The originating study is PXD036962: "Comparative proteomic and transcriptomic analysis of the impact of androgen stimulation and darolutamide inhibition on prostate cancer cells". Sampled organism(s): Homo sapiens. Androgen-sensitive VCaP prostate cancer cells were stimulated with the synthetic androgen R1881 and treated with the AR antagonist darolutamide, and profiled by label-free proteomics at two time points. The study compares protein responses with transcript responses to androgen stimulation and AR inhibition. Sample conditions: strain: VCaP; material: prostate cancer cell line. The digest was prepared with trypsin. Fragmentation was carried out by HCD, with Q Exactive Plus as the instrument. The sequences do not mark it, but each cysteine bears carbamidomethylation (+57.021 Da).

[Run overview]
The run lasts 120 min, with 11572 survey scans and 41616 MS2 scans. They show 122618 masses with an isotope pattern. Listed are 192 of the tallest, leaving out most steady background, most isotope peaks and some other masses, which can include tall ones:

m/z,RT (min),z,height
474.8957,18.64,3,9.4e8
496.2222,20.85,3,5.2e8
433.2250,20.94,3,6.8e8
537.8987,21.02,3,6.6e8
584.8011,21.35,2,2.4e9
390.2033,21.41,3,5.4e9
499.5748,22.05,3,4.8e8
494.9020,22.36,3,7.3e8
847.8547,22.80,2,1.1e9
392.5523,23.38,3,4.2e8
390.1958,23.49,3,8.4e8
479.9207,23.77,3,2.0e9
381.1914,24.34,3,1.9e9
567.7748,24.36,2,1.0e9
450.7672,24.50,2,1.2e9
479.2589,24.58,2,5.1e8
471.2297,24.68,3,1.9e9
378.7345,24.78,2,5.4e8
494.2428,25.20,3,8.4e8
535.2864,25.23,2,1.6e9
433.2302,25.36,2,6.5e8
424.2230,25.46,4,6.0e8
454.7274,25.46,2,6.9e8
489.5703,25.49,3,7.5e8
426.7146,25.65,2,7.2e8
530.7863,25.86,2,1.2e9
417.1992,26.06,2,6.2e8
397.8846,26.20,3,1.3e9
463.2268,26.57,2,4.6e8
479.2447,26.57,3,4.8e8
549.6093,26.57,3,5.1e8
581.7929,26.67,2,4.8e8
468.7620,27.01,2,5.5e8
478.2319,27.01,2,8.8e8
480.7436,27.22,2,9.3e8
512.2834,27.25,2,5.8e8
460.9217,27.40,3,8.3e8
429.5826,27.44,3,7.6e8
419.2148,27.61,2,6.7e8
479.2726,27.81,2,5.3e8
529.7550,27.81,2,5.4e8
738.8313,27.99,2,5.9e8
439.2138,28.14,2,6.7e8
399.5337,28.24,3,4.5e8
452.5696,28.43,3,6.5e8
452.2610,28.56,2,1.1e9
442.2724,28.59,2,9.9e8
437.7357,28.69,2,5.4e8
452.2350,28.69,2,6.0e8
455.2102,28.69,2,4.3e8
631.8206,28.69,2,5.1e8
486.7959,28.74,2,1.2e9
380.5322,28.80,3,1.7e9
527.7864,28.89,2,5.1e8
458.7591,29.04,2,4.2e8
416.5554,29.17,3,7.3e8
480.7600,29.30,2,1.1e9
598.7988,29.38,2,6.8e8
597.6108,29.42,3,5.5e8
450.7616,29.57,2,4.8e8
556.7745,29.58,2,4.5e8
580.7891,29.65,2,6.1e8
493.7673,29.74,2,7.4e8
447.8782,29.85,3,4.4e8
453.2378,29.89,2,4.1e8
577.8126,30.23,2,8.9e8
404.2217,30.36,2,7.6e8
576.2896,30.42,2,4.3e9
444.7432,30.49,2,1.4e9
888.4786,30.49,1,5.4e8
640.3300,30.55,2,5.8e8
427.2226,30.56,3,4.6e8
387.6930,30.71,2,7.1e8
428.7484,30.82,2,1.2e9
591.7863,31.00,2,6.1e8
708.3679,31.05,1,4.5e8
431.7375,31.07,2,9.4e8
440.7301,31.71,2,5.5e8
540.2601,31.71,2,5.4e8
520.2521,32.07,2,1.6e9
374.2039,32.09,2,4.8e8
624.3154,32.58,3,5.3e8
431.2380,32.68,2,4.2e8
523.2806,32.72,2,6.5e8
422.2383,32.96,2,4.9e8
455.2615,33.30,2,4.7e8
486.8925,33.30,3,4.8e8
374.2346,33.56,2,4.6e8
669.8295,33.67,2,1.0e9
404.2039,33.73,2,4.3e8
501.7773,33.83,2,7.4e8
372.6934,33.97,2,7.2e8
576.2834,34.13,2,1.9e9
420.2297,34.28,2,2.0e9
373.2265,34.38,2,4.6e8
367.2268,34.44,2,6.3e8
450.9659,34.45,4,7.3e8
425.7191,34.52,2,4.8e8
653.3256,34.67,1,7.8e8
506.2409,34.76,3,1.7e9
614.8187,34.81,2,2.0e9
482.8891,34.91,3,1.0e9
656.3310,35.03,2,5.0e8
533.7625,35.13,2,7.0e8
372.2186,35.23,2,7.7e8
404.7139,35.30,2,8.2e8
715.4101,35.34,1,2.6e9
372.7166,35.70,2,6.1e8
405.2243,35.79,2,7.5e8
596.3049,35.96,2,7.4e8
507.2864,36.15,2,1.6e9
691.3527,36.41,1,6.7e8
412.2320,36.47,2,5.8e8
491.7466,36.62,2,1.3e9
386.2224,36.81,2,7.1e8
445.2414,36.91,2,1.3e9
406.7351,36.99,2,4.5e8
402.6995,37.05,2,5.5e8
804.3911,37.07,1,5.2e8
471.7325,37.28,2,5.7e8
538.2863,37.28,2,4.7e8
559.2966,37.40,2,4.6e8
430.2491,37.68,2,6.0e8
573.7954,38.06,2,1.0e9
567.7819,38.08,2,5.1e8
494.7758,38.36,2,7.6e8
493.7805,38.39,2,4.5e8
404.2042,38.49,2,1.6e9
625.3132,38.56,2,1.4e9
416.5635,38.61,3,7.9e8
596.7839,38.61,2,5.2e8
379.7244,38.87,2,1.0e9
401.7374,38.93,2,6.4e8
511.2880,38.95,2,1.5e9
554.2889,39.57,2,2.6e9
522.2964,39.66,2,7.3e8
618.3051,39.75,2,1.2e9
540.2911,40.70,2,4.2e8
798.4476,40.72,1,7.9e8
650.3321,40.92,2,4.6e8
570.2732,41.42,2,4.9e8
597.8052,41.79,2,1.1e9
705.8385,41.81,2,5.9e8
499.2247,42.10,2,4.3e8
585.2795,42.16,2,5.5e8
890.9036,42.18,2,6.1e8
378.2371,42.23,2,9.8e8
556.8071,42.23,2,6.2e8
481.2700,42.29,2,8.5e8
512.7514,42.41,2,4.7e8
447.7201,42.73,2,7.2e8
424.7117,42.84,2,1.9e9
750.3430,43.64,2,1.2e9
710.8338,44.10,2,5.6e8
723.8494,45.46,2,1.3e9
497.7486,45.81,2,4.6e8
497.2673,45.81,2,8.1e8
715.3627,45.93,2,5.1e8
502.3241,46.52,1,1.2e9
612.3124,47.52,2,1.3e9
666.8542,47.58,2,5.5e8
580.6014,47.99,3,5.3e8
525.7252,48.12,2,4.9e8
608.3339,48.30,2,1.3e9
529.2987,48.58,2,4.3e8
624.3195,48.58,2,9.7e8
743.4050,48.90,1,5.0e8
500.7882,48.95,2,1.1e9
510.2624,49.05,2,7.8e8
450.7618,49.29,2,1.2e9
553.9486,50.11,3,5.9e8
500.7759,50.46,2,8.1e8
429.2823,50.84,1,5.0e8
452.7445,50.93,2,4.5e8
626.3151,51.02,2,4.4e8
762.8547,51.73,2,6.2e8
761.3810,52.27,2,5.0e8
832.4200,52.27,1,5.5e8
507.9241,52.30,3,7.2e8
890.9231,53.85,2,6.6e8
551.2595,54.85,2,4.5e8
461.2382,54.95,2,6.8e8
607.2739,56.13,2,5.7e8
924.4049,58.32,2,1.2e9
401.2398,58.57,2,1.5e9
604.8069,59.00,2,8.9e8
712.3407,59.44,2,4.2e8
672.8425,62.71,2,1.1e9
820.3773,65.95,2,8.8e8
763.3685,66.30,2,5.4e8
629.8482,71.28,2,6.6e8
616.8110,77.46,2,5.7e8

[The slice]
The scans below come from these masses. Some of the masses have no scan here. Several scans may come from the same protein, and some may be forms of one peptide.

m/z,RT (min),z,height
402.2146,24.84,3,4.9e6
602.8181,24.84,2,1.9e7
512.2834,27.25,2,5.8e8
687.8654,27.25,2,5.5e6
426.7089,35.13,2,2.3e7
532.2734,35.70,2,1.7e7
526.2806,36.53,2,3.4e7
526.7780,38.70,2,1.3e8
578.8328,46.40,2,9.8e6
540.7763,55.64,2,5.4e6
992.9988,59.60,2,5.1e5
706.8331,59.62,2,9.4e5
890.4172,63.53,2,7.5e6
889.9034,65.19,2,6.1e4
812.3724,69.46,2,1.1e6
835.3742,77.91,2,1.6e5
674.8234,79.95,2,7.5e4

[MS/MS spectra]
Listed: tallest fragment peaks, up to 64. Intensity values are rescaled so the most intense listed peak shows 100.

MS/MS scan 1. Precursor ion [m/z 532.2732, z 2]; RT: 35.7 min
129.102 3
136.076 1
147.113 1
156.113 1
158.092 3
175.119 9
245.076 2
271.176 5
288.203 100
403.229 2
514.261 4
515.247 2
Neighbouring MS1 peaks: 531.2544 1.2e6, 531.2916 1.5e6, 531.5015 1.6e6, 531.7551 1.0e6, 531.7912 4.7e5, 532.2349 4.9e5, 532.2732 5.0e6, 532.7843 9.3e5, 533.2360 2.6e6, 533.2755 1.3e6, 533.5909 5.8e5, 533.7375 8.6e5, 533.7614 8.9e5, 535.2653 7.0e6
Peak identities: 158.092: y1-NH3, 175.119: y1, 271.176: y2-NH3, 288.203: y2, 403.229: y3
Top candidate: TLFSPDDLR
Conf.: 35%
Alternative assignments: something unlisted [65%]

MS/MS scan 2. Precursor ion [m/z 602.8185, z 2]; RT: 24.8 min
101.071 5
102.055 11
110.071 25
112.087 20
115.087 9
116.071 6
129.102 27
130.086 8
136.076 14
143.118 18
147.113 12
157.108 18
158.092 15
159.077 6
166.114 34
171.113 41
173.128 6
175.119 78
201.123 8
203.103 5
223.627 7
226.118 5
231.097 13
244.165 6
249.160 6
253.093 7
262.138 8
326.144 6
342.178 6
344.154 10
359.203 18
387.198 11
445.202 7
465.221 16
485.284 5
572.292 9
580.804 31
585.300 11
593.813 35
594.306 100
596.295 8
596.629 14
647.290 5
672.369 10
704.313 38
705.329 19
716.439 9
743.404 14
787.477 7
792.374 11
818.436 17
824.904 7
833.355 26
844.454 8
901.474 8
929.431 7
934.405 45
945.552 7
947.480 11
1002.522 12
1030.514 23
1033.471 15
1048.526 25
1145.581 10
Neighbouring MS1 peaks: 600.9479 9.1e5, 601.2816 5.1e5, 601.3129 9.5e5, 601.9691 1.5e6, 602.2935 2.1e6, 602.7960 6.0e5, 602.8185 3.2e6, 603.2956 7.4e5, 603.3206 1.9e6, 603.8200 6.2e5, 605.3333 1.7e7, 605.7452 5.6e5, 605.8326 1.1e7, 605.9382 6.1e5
Peak identities: 102.055: Imm-E, 112.087: Imm-R-NH3, 157.108: y1-H2O, 158.092: y1-NH3, 175.119: y1, 344.154: y3-NH3, 359.203: a3, 387.198: b3, 445.202: y4-NH3, 593.813: precursor-H2O²⁺, 594.306: precursor-NH3²⁺, 672.369: b6, 743.404: b7, 818.436: y8, 844.454: b8, 901.474: b9, 947.480: y9, 1002.522: a10, 1030.514: b10, 1048.526: y10
Top candidate: RTELTAATGER
Conf.: 99%

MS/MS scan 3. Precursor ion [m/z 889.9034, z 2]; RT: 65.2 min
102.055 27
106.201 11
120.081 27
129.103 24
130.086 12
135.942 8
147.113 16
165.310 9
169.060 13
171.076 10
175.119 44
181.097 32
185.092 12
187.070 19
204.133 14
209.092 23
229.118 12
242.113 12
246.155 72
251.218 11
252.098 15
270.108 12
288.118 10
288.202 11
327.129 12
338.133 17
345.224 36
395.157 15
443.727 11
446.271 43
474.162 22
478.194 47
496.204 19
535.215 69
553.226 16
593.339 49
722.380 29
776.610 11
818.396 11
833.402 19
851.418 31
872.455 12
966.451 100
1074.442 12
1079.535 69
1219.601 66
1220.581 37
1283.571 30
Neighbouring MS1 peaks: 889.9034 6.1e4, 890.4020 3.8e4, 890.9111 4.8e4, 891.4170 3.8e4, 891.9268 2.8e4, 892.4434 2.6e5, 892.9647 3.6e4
Peak identities: 102.055: Imm-E, 120.081: Imm-F, 169.060: int EG-H2O, 175.119: y1, 181.097: a2, 187.070: int EG, 209.092: b2, 229.118: int ID, 246.155: y2, 270.108: int EGT-H2O, 288.118: int EGT, 338.133: b3, 345.224: y3, 395.157: b4, 446.271: y4, 478.194: b5-H2O, 496.204: b5, 535.215: b6-H2O, 553.226: b6, 593.339: y5, 722.380: y6, 851.418: y7, 966.451: y8, 1079.535: y9
Top candidate: (pyro)-QPEGTGM(ox)IDEEFTVAR
Conf.: 99%

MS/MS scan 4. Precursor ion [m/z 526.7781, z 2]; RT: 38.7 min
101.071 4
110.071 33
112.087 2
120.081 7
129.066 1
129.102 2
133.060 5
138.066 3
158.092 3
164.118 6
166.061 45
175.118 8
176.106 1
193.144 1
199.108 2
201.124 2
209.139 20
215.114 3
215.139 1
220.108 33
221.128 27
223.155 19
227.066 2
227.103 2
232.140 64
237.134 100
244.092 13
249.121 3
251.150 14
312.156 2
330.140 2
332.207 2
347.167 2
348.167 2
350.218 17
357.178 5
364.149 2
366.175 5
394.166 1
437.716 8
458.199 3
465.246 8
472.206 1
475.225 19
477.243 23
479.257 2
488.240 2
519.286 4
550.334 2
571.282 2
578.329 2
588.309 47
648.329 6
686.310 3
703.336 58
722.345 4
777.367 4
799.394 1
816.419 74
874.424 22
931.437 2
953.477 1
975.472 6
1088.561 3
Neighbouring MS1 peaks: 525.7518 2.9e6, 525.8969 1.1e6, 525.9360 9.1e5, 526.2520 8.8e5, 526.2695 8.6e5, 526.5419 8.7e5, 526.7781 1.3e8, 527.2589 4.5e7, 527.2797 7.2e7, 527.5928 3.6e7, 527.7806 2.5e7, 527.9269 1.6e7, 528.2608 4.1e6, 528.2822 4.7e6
Peak identities: 101.071: int GA-CO, 110.071: Imm-H, 112.087: Imm-R-NH3, 129.066: int GA, 158.092: y1-NH3, 175.118: y1, 209.139: a2, 215.114: y2-NH3, 223.155: int HI-CO, 232.140: y2, 237.134: b2, 244.092: int GAD, 251.150: int HI, 330.140: y3-NH3, 332.207: b3-H2O, 347.167: y3, 350.218: b3, 357.178: int DIGA, 366.175: int HID, 458.199: y5-NH3, 465.246: b4, 475.225: y5, 477.243: y9²⁺, 479.257: int HIDI, 550.334: a5, 571.282: y6-NH3, 578.329: b5, 588.309: y6, 686.310: y7-NH3, 703.336: y7, 799.394: y8-NH3, 816.419: y8, 953.477: y9
Top candidate: VHIDIGADGR
Conf.: 99%
Probably mixed in: TFDQLTPEESKER, charge 3, m/z 527.26; its peaks: 249.121: b2, 364.149: b3, 519.286: y4, 648.329: y5, 777.367: y6, 874.424: y7, 975.472: y8, 1088.561: y9

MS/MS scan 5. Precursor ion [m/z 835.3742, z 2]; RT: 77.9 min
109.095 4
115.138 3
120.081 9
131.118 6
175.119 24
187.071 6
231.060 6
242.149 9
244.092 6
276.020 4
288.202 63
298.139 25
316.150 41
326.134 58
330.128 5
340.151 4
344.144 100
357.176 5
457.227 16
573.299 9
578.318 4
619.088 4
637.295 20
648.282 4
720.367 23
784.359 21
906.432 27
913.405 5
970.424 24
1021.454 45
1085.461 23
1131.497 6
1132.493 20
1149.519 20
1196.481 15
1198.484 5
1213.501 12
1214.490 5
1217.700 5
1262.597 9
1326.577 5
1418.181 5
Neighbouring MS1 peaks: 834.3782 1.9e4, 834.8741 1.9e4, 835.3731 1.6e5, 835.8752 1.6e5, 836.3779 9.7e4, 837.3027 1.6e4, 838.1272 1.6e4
Peak identities: 120.081: Imm-F, 175.119: y1, 187.071: int GE, 231.060: b2, 242.149: int LQ, 244.092: int QD, 288.202: y2, 316.150: a3, 326.134: b3-H2O, 344.144: b3, 357.176: int LQD, 457.227: b4, 573.299: y5-CH4SO, 637.295: y5, 720.367: y6-CH4SO, 784.359: y6, 906.432: y8-CH4SO, 913.405: y7, 970.424: y8, 1021.454: y9-CH4SO, 1085.461: y9, 1149.519: y10-CH4SO, 1196.481: y10-NH3, 1213.501: y10, 1262.597: y11-CH4SO, 1326.577: y11
Top candidate: (fo)-DSLLQDGEFSM(ox)DLR
Conf.: 85%
Alternative assignments: something unlisted [15%]

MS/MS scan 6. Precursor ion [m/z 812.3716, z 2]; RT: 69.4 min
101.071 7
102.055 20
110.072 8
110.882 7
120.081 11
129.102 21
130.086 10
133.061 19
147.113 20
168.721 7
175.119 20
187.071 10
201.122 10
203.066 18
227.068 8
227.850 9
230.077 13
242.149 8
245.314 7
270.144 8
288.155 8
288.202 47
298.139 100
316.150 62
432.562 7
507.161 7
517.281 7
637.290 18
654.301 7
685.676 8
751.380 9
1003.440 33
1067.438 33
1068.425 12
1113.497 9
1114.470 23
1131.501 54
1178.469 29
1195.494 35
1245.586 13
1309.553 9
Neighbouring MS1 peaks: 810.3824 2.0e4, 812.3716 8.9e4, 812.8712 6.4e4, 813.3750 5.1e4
Against scan 5, the neutral mass is about 46.01 Da lighter. Shared peaks include scan 5's y1, y2 and y5.
Peak identities: 101.071: Imm-Q, 102.055: Imm-E, 120.081: Imm-F, 175.119: y1, 187.071: int GE, 201.122: int SL, 203.066: b2, 242.149: int LQ, 288.155: a3, 288.202: y2, 298.139: b3-H2O, 316.150: b3, 637.290: y5, 654.301: b6, 1003.440: y9-CH4SO, 1067.438: y9, 1131.501: y10-CH4SO, 1178.469: y10-NH3, 1195.494: y10
Top candidate: DSLLQD(-h2o)GEFSM(ox)DLR
Conf.: 70%
Alternative assignments: DSLLQDGE(-h2o)FSM(ox)DLR [15%]; something unlisted [15%]
These differ only in where the modification sits.

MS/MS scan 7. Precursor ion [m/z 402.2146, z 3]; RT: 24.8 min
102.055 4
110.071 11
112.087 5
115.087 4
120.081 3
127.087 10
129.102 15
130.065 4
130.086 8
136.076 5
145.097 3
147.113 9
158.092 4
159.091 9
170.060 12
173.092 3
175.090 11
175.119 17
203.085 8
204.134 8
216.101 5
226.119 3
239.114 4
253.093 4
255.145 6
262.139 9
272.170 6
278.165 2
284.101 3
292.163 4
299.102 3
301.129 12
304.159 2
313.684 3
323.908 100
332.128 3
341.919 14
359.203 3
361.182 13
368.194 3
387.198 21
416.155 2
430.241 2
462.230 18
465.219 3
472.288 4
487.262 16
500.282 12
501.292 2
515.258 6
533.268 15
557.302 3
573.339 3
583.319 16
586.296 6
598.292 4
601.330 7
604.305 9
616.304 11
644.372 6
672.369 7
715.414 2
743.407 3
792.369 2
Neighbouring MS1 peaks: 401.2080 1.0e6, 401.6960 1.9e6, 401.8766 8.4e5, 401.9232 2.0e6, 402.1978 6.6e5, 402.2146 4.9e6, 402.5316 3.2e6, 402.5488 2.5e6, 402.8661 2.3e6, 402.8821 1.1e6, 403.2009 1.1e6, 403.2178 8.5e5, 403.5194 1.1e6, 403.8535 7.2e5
Same neutral mass as scan 2, at another charge and at about the same time. Shared peaks include scan 2's b3, b6, b7 and y1.
Peak identities: 102.055: Imm-E, 112.087: Imm-R-NH3, 158.092: y1-NH3, 175.119: y1, 292.163: b5-H2O²⁺, 304.159: y2, 359.203: a3, 361.182: y3, 387.198: b3, 462.230: y4, 472.288: a4, 500.282: b4, 515.258: y5-H2O, 533.268: y5, 573.339: a5, 583.319: b5-H2O, 586.296: y6-H2O, 601.330: b5, 604.305: y6, 644.372: a6, 672.369: b6, 715.414: a7, 743.407: b7
Top candidate: RTELTAATGER
Conf.: 99%

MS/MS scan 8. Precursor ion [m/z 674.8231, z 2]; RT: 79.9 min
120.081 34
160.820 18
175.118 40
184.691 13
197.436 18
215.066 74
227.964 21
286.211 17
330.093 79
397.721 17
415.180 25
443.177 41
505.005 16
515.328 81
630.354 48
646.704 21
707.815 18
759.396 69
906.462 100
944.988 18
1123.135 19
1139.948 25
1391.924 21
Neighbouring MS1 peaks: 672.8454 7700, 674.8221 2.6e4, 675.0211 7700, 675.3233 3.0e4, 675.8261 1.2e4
Peak identities: 120.081: Imm-F, 175.118: y1, 215.066: b2, 330.093: b3, 415.180: a4, 443.177: b4, 515.328: y5, 630.354: y6, 759.396: y7, 906.462: y8
Top candidate: (fo)-GEDLFEDGGIIR
Conf.: 90%

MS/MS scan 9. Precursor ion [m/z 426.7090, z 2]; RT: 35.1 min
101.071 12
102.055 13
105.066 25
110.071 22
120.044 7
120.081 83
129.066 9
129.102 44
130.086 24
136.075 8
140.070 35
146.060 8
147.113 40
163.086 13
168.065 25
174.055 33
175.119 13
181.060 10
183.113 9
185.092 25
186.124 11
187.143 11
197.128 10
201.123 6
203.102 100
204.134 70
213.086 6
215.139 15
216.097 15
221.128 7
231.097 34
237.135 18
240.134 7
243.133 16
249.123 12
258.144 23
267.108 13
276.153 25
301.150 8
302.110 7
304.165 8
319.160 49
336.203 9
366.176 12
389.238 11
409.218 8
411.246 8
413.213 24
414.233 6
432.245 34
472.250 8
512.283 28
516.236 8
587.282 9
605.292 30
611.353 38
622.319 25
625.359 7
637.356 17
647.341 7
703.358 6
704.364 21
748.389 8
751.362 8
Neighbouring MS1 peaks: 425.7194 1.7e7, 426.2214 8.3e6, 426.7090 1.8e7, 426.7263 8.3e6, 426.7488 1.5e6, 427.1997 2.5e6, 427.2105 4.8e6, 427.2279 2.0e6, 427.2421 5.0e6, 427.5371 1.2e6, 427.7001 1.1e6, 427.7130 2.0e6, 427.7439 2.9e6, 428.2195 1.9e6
Peak identities: none made
Top candidate: unassigned

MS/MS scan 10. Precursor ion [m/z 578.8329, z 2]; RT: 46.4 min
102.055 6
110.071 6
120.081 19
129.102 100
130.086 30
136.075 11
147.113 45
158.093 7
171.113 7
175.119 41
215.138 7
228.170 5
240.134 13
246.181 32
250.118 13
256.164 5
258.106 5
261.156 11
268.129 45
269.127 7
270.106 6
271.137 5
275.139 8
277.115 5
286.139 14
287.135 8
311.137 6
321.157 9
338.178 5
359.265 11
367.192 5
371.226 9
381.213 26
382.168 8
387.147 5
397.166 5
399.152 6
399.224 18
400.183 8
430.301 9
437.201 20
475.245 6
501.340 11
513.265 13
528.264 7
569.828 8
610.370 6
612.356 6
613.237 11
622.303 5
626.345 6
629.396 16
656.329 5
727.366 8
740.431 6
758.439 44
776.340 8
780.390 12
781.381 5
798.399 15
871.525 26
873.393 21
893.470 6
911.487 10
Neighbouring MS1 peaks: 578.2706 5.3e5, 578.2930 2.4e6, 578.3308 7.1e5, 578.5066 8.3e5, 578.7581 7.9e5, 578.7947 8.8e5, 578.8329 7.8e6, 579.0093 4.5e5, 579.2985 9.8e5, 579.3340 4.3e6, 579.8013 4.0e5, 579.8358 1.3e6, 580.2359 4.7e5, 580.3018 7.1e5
Peak identities: 102.055: Imm-E, 129.102: y1-H2O, 130.086: y1-NH3, 147.113: y1, 228.170: y2-H2O, 246.181: y2, 256.164: int AAI, 258.106: int EQ, 268.129: b2-H2O, 286.139: b2, 359.265: y3, 371.226: a3, 381.213: b3-H2O, 399.224: b3, 400.183: int EQAA, 430.301: y4, 501.340: y5, 528.264: b4, 569.828: precursor-H2O²⁺, 629.396: y6, 656.329: b5, 727.366: b6, 740.431: y7-H2O, 758.439: y7, 780.390: b7-H2O, 781.381: b7-NH3, 798.399: b7, 871.525: y8, 893.470: b8-H2O, 911.487: b8
Top candidate: (fo)-EKLEQAAIVK
Conf.: 90%

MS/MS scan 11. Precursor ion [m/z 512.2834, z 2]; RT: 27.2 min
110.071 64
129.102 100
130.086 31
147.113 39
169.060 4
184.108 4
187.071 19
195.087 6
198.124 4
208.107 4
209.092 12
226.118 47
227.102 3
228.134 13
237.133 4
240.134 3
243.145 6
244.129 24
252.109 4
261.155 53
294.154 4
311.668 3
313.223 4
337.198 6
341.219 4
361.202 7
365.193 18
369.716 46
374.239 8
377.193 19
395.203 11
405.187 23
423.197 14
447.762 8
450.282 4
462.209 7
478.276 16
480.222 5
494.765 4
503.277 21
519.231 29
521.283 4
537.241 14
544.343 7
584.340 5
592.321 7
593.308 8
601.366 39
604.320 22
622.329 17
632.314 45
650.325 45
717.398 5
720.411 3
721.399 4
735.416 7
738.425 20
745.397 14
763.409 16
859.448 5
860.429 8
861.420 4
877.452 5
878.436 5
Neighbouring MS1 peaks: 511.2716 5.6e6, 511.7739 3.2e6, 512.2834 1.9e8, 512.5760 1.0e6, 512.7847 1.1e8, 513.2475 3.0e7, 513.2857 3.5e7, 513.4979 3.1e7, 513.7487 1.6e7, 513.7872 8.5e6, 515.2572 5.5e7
Peak identities: 110.071: Imm-H, 129.102: y1-H2O, 130.086: y1-NH3, 147.113: y1, 169.060: b2-H2O, 187.071: b2, 195.087: int HG, 228.134: int IN, 237.133: int VH, 243.145: y2-H2O, 244.129: y2-NH3, 252.109: int HGG, 261.155: y2, 294.154: int GVH, 341.219: int LIN, 361.202: y7-NH3²⁺, 365.193: int HGGL, 369.716: y7²⁺, 374.239: y3, 395.203: a4, 405.187: b4-H2O, 423.197: b4, 447.762: y9²⁺, 462.209: b5-H2O, 480.222: b5, 503.277: precursor-H2O²⁺, 519.231: b6-H2O, 537.241: b6, 544.343: y5, 584.340: y6-NH3, 601.366: y6, 622.329: a7, 632.314: b7-H2O, 650.325: b7, 721.399: y7-NH3, 735.416: a8, 738.425: y7, 745.397: b8-H2O, 763.409: b8, 859.448: b9-H2O, 860.429: b9-NH3, 877.452: b9
Top candidate: EGVHGGLINK
Conf.: 99%

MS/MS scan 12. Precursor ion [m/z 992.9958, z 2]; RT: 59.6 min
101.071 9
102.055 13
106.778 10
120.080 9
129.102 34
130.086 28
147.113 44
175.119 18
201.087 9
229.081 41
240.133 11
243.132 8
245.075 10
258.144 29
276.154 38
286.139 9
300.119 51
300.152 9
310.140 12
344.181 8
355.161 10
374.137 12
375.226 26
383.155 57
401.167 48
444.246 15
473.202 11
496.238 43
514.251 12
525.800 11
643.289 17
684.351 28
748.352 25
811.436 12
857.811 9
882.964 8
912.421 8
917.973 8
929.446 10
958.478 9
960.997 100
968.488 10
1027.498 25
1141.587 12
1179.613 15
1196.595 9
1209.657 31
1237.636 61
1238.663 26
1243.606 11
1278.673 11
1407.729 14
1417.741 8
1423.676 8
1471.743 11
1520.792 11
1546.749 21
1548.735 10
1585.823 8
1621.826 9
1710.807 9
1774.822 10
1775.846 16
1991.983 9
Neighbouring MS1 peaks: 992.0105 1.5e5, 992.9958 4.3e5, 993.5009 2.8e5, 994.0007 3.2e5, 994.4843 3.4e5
Peak identities: 102.055: Imm-E, 129.102: y1-H2O, 130.086: y1-NH3, 147.113: y1, 201.087: a2, 229.081: b2, 243.132: int LE, 258.144: y2-H2O, 276.154: y2, 300.119: b3, 344.181: int TLE, 374.137: int PM(ox)E, 375.226: y3, 383.155: b4-H2O, 401.167: b4, 473.202: int PM(ox)EV, 496.238: b5-H2O, 514.251: b5, 643.289: b6, 684.351: y6-CH4SO, 748.352: y6, 958.478: y8, 960.997: precursor-CH4SO²⁺, 1027.498: b9, 1237.636: b11, 1471.743: y12
Top candidate: (fo)-EAATLEVERPLPM(ox)EVEK
Conf.: 90%

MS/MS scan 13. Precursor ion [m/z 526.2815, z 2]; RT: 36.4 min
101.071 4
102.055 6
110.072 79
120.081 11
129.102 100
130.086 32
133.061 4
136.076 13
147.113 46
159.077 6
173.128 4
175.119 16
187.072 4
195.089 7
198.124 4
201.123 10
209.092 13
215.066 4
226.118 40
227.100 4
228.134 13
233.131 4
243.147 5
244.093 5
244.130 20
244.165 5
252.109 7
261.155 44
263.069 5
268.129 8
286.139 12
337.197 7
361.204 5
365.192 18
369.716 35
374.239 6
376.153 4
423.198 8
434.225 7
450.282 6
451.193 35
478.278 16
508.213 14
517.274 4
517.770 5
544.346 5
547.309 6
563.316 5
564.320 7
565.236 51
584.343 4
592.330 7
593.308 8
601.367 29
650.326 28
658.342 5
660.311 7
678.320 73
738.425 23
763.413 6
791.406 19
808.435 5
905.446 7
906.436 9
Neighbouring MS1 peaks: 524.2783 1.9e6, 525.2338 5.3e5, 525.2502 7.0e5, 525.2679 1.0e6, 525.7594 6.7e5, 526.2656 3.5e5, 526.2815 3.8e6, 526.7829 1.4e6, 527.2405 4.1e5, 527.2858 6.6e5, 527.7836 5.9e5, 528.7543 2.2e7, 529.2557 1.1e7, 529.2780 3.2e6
Against scan 11, the neutral mass is about 28.00 Da heavier. Shared peaks include scan 11's y1, y2, y3, y5, y6, y7 and y7²⁺. Moved by the same mass: that scan's b2 to 215.066, b4 to 451.193, b5 to 508.213, b6 to 565.236, b7 to 678.320.
Peak identities: 102.055: Imm-E, 110.072: Imm-H, 129.102: y1-H2O, 130.086: y1-NH3, 147.113: y1, 187.072: a2, 195.089: int HG, 215.066: b2, 228.134: int IN, 243.147: y2-H2O, 244.130: y2-NH3, 252.109: int HGG, 261.155: y2, 286.139: a3, 361.204: y7-NH3²⁺, 365.192: int HGGL, 369.716: y7²⁺, 374.239: y3, 423.198: a4, 451.193: b4, 508.213: b5, 517.274: precursor-H2O²⁺, 517.770: precursor-NH3²⁺, 544.346: y5, 565.236: b6, 584.343: y6-NH3, 601.367: y6, 650.326: a7, 660.311: b7-H2O, 678.320: b7, 738.425: y7, 763.413: a8, 791.406: b8, 905.446: b9
Top candidate: (fo)-EGVHGGLINK
Conf.: 85%
Alternative assignments: something unlisted [15%]

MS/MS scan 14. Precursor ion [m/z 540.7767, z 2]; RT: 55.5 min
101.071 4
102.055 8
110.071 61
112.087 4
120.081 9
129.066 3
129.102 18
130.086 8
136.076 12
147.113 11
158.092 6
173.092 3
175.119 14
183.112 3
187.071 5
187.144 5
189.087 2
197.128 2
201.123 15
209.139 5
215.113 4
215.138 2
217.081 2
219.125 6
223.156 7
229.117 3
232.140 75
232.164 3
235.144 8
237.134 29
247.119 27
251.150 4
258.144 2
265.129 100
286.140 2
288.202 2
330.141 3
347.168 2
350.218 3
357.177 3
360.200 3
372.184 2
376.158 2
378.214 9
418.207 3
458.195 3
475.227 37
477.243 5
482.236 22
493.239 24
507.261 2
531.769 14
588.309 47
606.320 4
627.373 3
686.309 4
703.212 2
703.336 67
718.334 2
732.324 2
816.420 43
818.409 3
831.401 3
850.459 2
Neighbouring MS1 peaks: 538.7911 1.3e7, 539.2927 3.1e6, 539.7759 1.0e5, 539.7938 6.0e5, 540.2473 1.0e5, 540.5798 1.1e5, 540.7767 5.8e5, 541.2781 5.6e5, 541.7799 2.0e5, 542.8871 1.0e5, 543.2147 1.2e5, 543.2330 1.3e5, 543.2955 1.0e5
Relative to scan 4, this peptide measures about 28.00 Da heavier. Recurring here: that scan's y1, y2, y3, y5, y6, y7, y8 and y9²⁺. Shifted by that mass: scan 4's b2 to 265.129, b3 to 378.214, b4 to 493.239, b5 to 606.320.
Peak identities: 101.071: int GA-CO, 110.071: Imm-H, 112.087: Imm-R-NH3, 129.066: int GA, 158.092: y1-NH3, 175.119: y1, 187.071: int AD, 201.123: int ID-CO, 215.113: y2-NH3, 223.156: int HI-CO, 229.117: int ID, 232.140: y2, 237.134: a2, 247.119: b2-H2O, 251.150: int HI, 265.129: b2, 286.140: int DIG, 330.141: y3-NH3, 347.168: y3, 350.218: a3, 357.177: int DIGA, 360.200: b3-H2O, 378.214: b3, 418.207: y4, 458.195: y5-NH3, 475.227: y5, 477.243: y9²⁺, 493.239: b4, 531.769: precursor-H2O²⁺, 588.309: y6, 606.320: b5, 686.309: y7-NH3, 703.336: y7, 816.420: y8, 831.401: b8-H2O
Top candidate: (fo)-VHIDIGADGR
Conf.: 90%

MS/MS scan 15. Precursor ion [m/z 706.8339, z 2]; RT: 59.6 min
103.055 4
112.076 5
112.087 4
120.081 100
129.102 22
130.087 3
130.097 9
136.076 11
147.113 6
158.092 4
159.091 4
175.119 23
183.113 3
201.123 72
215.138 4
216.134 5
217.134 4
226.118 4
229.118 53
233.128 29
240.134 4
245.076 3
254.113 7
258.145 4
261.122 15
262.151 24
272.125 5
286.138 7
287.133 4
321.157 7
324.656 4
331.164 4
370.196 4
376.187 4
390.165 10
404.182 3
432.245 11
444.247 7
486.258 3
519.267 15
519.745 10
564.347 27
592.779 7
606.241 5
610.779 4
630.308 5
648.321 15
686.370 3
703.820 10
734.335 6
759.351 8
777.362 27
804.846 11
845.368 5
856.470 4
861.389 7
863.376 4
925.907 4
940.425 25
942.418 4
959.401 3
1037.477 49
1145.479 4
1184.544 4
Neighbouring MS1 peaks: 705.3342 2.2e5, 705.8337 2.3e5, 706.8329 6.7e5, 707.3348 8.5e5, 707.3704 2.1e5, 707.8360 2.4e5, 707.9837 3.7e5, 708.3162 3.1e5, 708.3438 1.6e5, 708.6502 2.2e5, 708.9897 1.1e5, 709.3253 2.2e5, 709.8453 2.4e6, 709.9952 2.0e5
Peak identities: 120.081: Imm-F, 129.102: y1-H2O, 130.087: y1-NH3, 136.076: Imm-Y, 147.113: y1, 201.123: a2, 229.118: b2, 233.128: int PY-CO, 258.145: y2-H2O, 261.122: int PY, 286.138: int K(fo)E, 376.187: b3, 390.165: int PYE, 432.245: y3, 592.779: y9²⁺, 606.241: int PYEES, 630.308: y5-H2O, 648.321: y5, 759.351: y6-H2O, 777.362: y6, 940.425: y7, 1037.477: y8, 1184.544: y9
Top candidate: DLFPYEESK(fo)EK
Conf.: 90%

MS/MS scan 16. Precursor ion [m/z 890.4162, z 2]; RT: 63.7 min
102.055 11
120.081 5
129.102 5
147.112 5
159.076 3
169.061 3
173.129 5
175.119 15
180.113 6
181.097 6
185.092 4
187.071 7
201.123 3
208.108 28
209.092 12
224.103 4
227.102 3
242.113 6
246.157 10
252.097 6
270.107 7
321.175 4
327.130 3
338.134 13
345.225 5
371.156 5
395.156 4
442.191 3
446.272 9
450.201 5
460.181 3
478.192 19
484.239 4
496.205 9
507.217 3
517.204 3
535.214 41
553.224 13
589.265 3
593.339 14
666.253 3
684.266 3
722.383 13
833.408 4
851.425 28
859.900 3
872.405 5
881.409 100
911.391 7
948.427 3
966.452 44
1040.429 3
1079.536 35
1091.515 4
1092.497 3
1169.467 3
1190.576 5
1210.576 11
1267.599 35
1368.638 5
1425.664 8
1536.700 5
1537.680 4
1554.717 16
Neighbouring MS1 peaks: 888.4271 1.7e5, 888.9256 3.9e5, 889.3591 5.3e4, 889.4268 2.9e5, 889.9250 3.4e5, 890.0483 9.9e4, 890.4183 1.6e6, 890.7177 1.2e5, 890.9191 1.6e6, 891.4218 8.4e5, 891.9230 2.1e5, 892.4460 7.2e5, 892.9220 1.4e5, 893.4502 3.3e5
Against scan 3, the neutral mass is about 1.03 Da heavier. The peaks in common include that scan's y2, y3, y4, y5, y6, y7, y8 and y9.
Peak identities: 102.055: Imm-E, 120.081: Imm-F, 159.076: int GT, 169.061: int EG-H2O, 173.129: int TV-CO, 175.119: y1, 187.071: int EG, 201.123: int TV, 208.108: b2-H2O, 209.092: b2-NH3, 227.102: int PE, 246.157: y2, 338.134: b3-NH3, 345.225: y3, 395.156: b4-NH3, 442.191: int PEGTG, 446.272: y4, 496.205: b5-NH3, 553.224: b6-NH3, 593.339: y5, 684.266: b7-NH3, 722.383: y6, 833.408: y7-H2O, 851.425: y7, 881.409: precursor-H2O²⁺, 911.391: b9-H2O, 966.452: y8, 1040.429: b10-H2O, 1079.536: y9, 1169.467: b11-H2O, 1210.576: y10, 1267.599: y11, 1368.638: y12, 1425.664: y13, 1536.700: y14-H2O, 1537.680: y14-NH3, 1554.717: y14
Top candidate: QPEGTGMIDEEFTVAR
Conf.: 99%

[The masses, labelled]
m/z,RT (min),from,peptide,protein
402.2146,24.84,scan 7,RTELTAATGER,DIP2B
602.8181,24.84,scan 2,RTELTAATGER,DIP2B
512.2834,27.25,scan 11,EGVHGGLINK,PFN1
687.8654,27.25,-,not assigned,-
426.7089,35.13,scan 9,not assigned,-
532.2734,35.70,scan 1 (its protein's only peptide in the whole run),TLFSPDDLR (only a guess),"NLRP1, if the peptide is right (rests on one peptide)"
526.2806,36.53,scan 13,(fo)-EGVHGGLINK,PFN1
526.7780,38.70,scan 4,VHIDIGADGR,HNRNPH3
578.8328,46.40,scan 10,(fo)-EKLEQAAIVK,FKBP5
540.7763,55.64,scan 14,(fo)-VHIDIGADGR,HNRNPH3
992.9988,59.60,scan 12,(fo)-EAATLEVERPLPM(ox)EVEK,HDGF
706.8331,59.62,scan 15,DLFPYEESK(fo)EK,HDGF
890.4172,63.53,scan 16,QPEGTGMIDEEFTVAR,KIF5B
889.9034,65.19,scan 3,(pyro)-QPEGTGM(ox)IDEEFTVAR,KIF5B
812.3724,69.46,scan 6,DSLLQD(-h2o)GEFSM(ox)DLR (site uncertain),PFN1
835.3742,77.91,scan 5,(fo)-DSLLQDGEFSM(ox)DLR,PFN1
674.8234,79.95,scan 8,(fo)-GEDLFEDGGIIR,FKBP5

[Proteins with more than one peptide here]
- Scans 5, 6, 11 and 13: 2 peptides of Profilin-1 (PFN1, P07737). These scans cover residues 76-89 and 117-126 of its 140 residues.
- Scans 8 and 10: 2 peptides of Peptidyl-prolyl cis-trans isomerase FKBP5 (FKBP5, Q13451). These scans cover residues 139-150 and 263-272 of its 457 residues.
- Scans 12 and 15: 2 peptides of Hepatoma-derived growth factor (HDGF, P51858). These scans cover residues 62-72 and 181-197 of its 240 residues.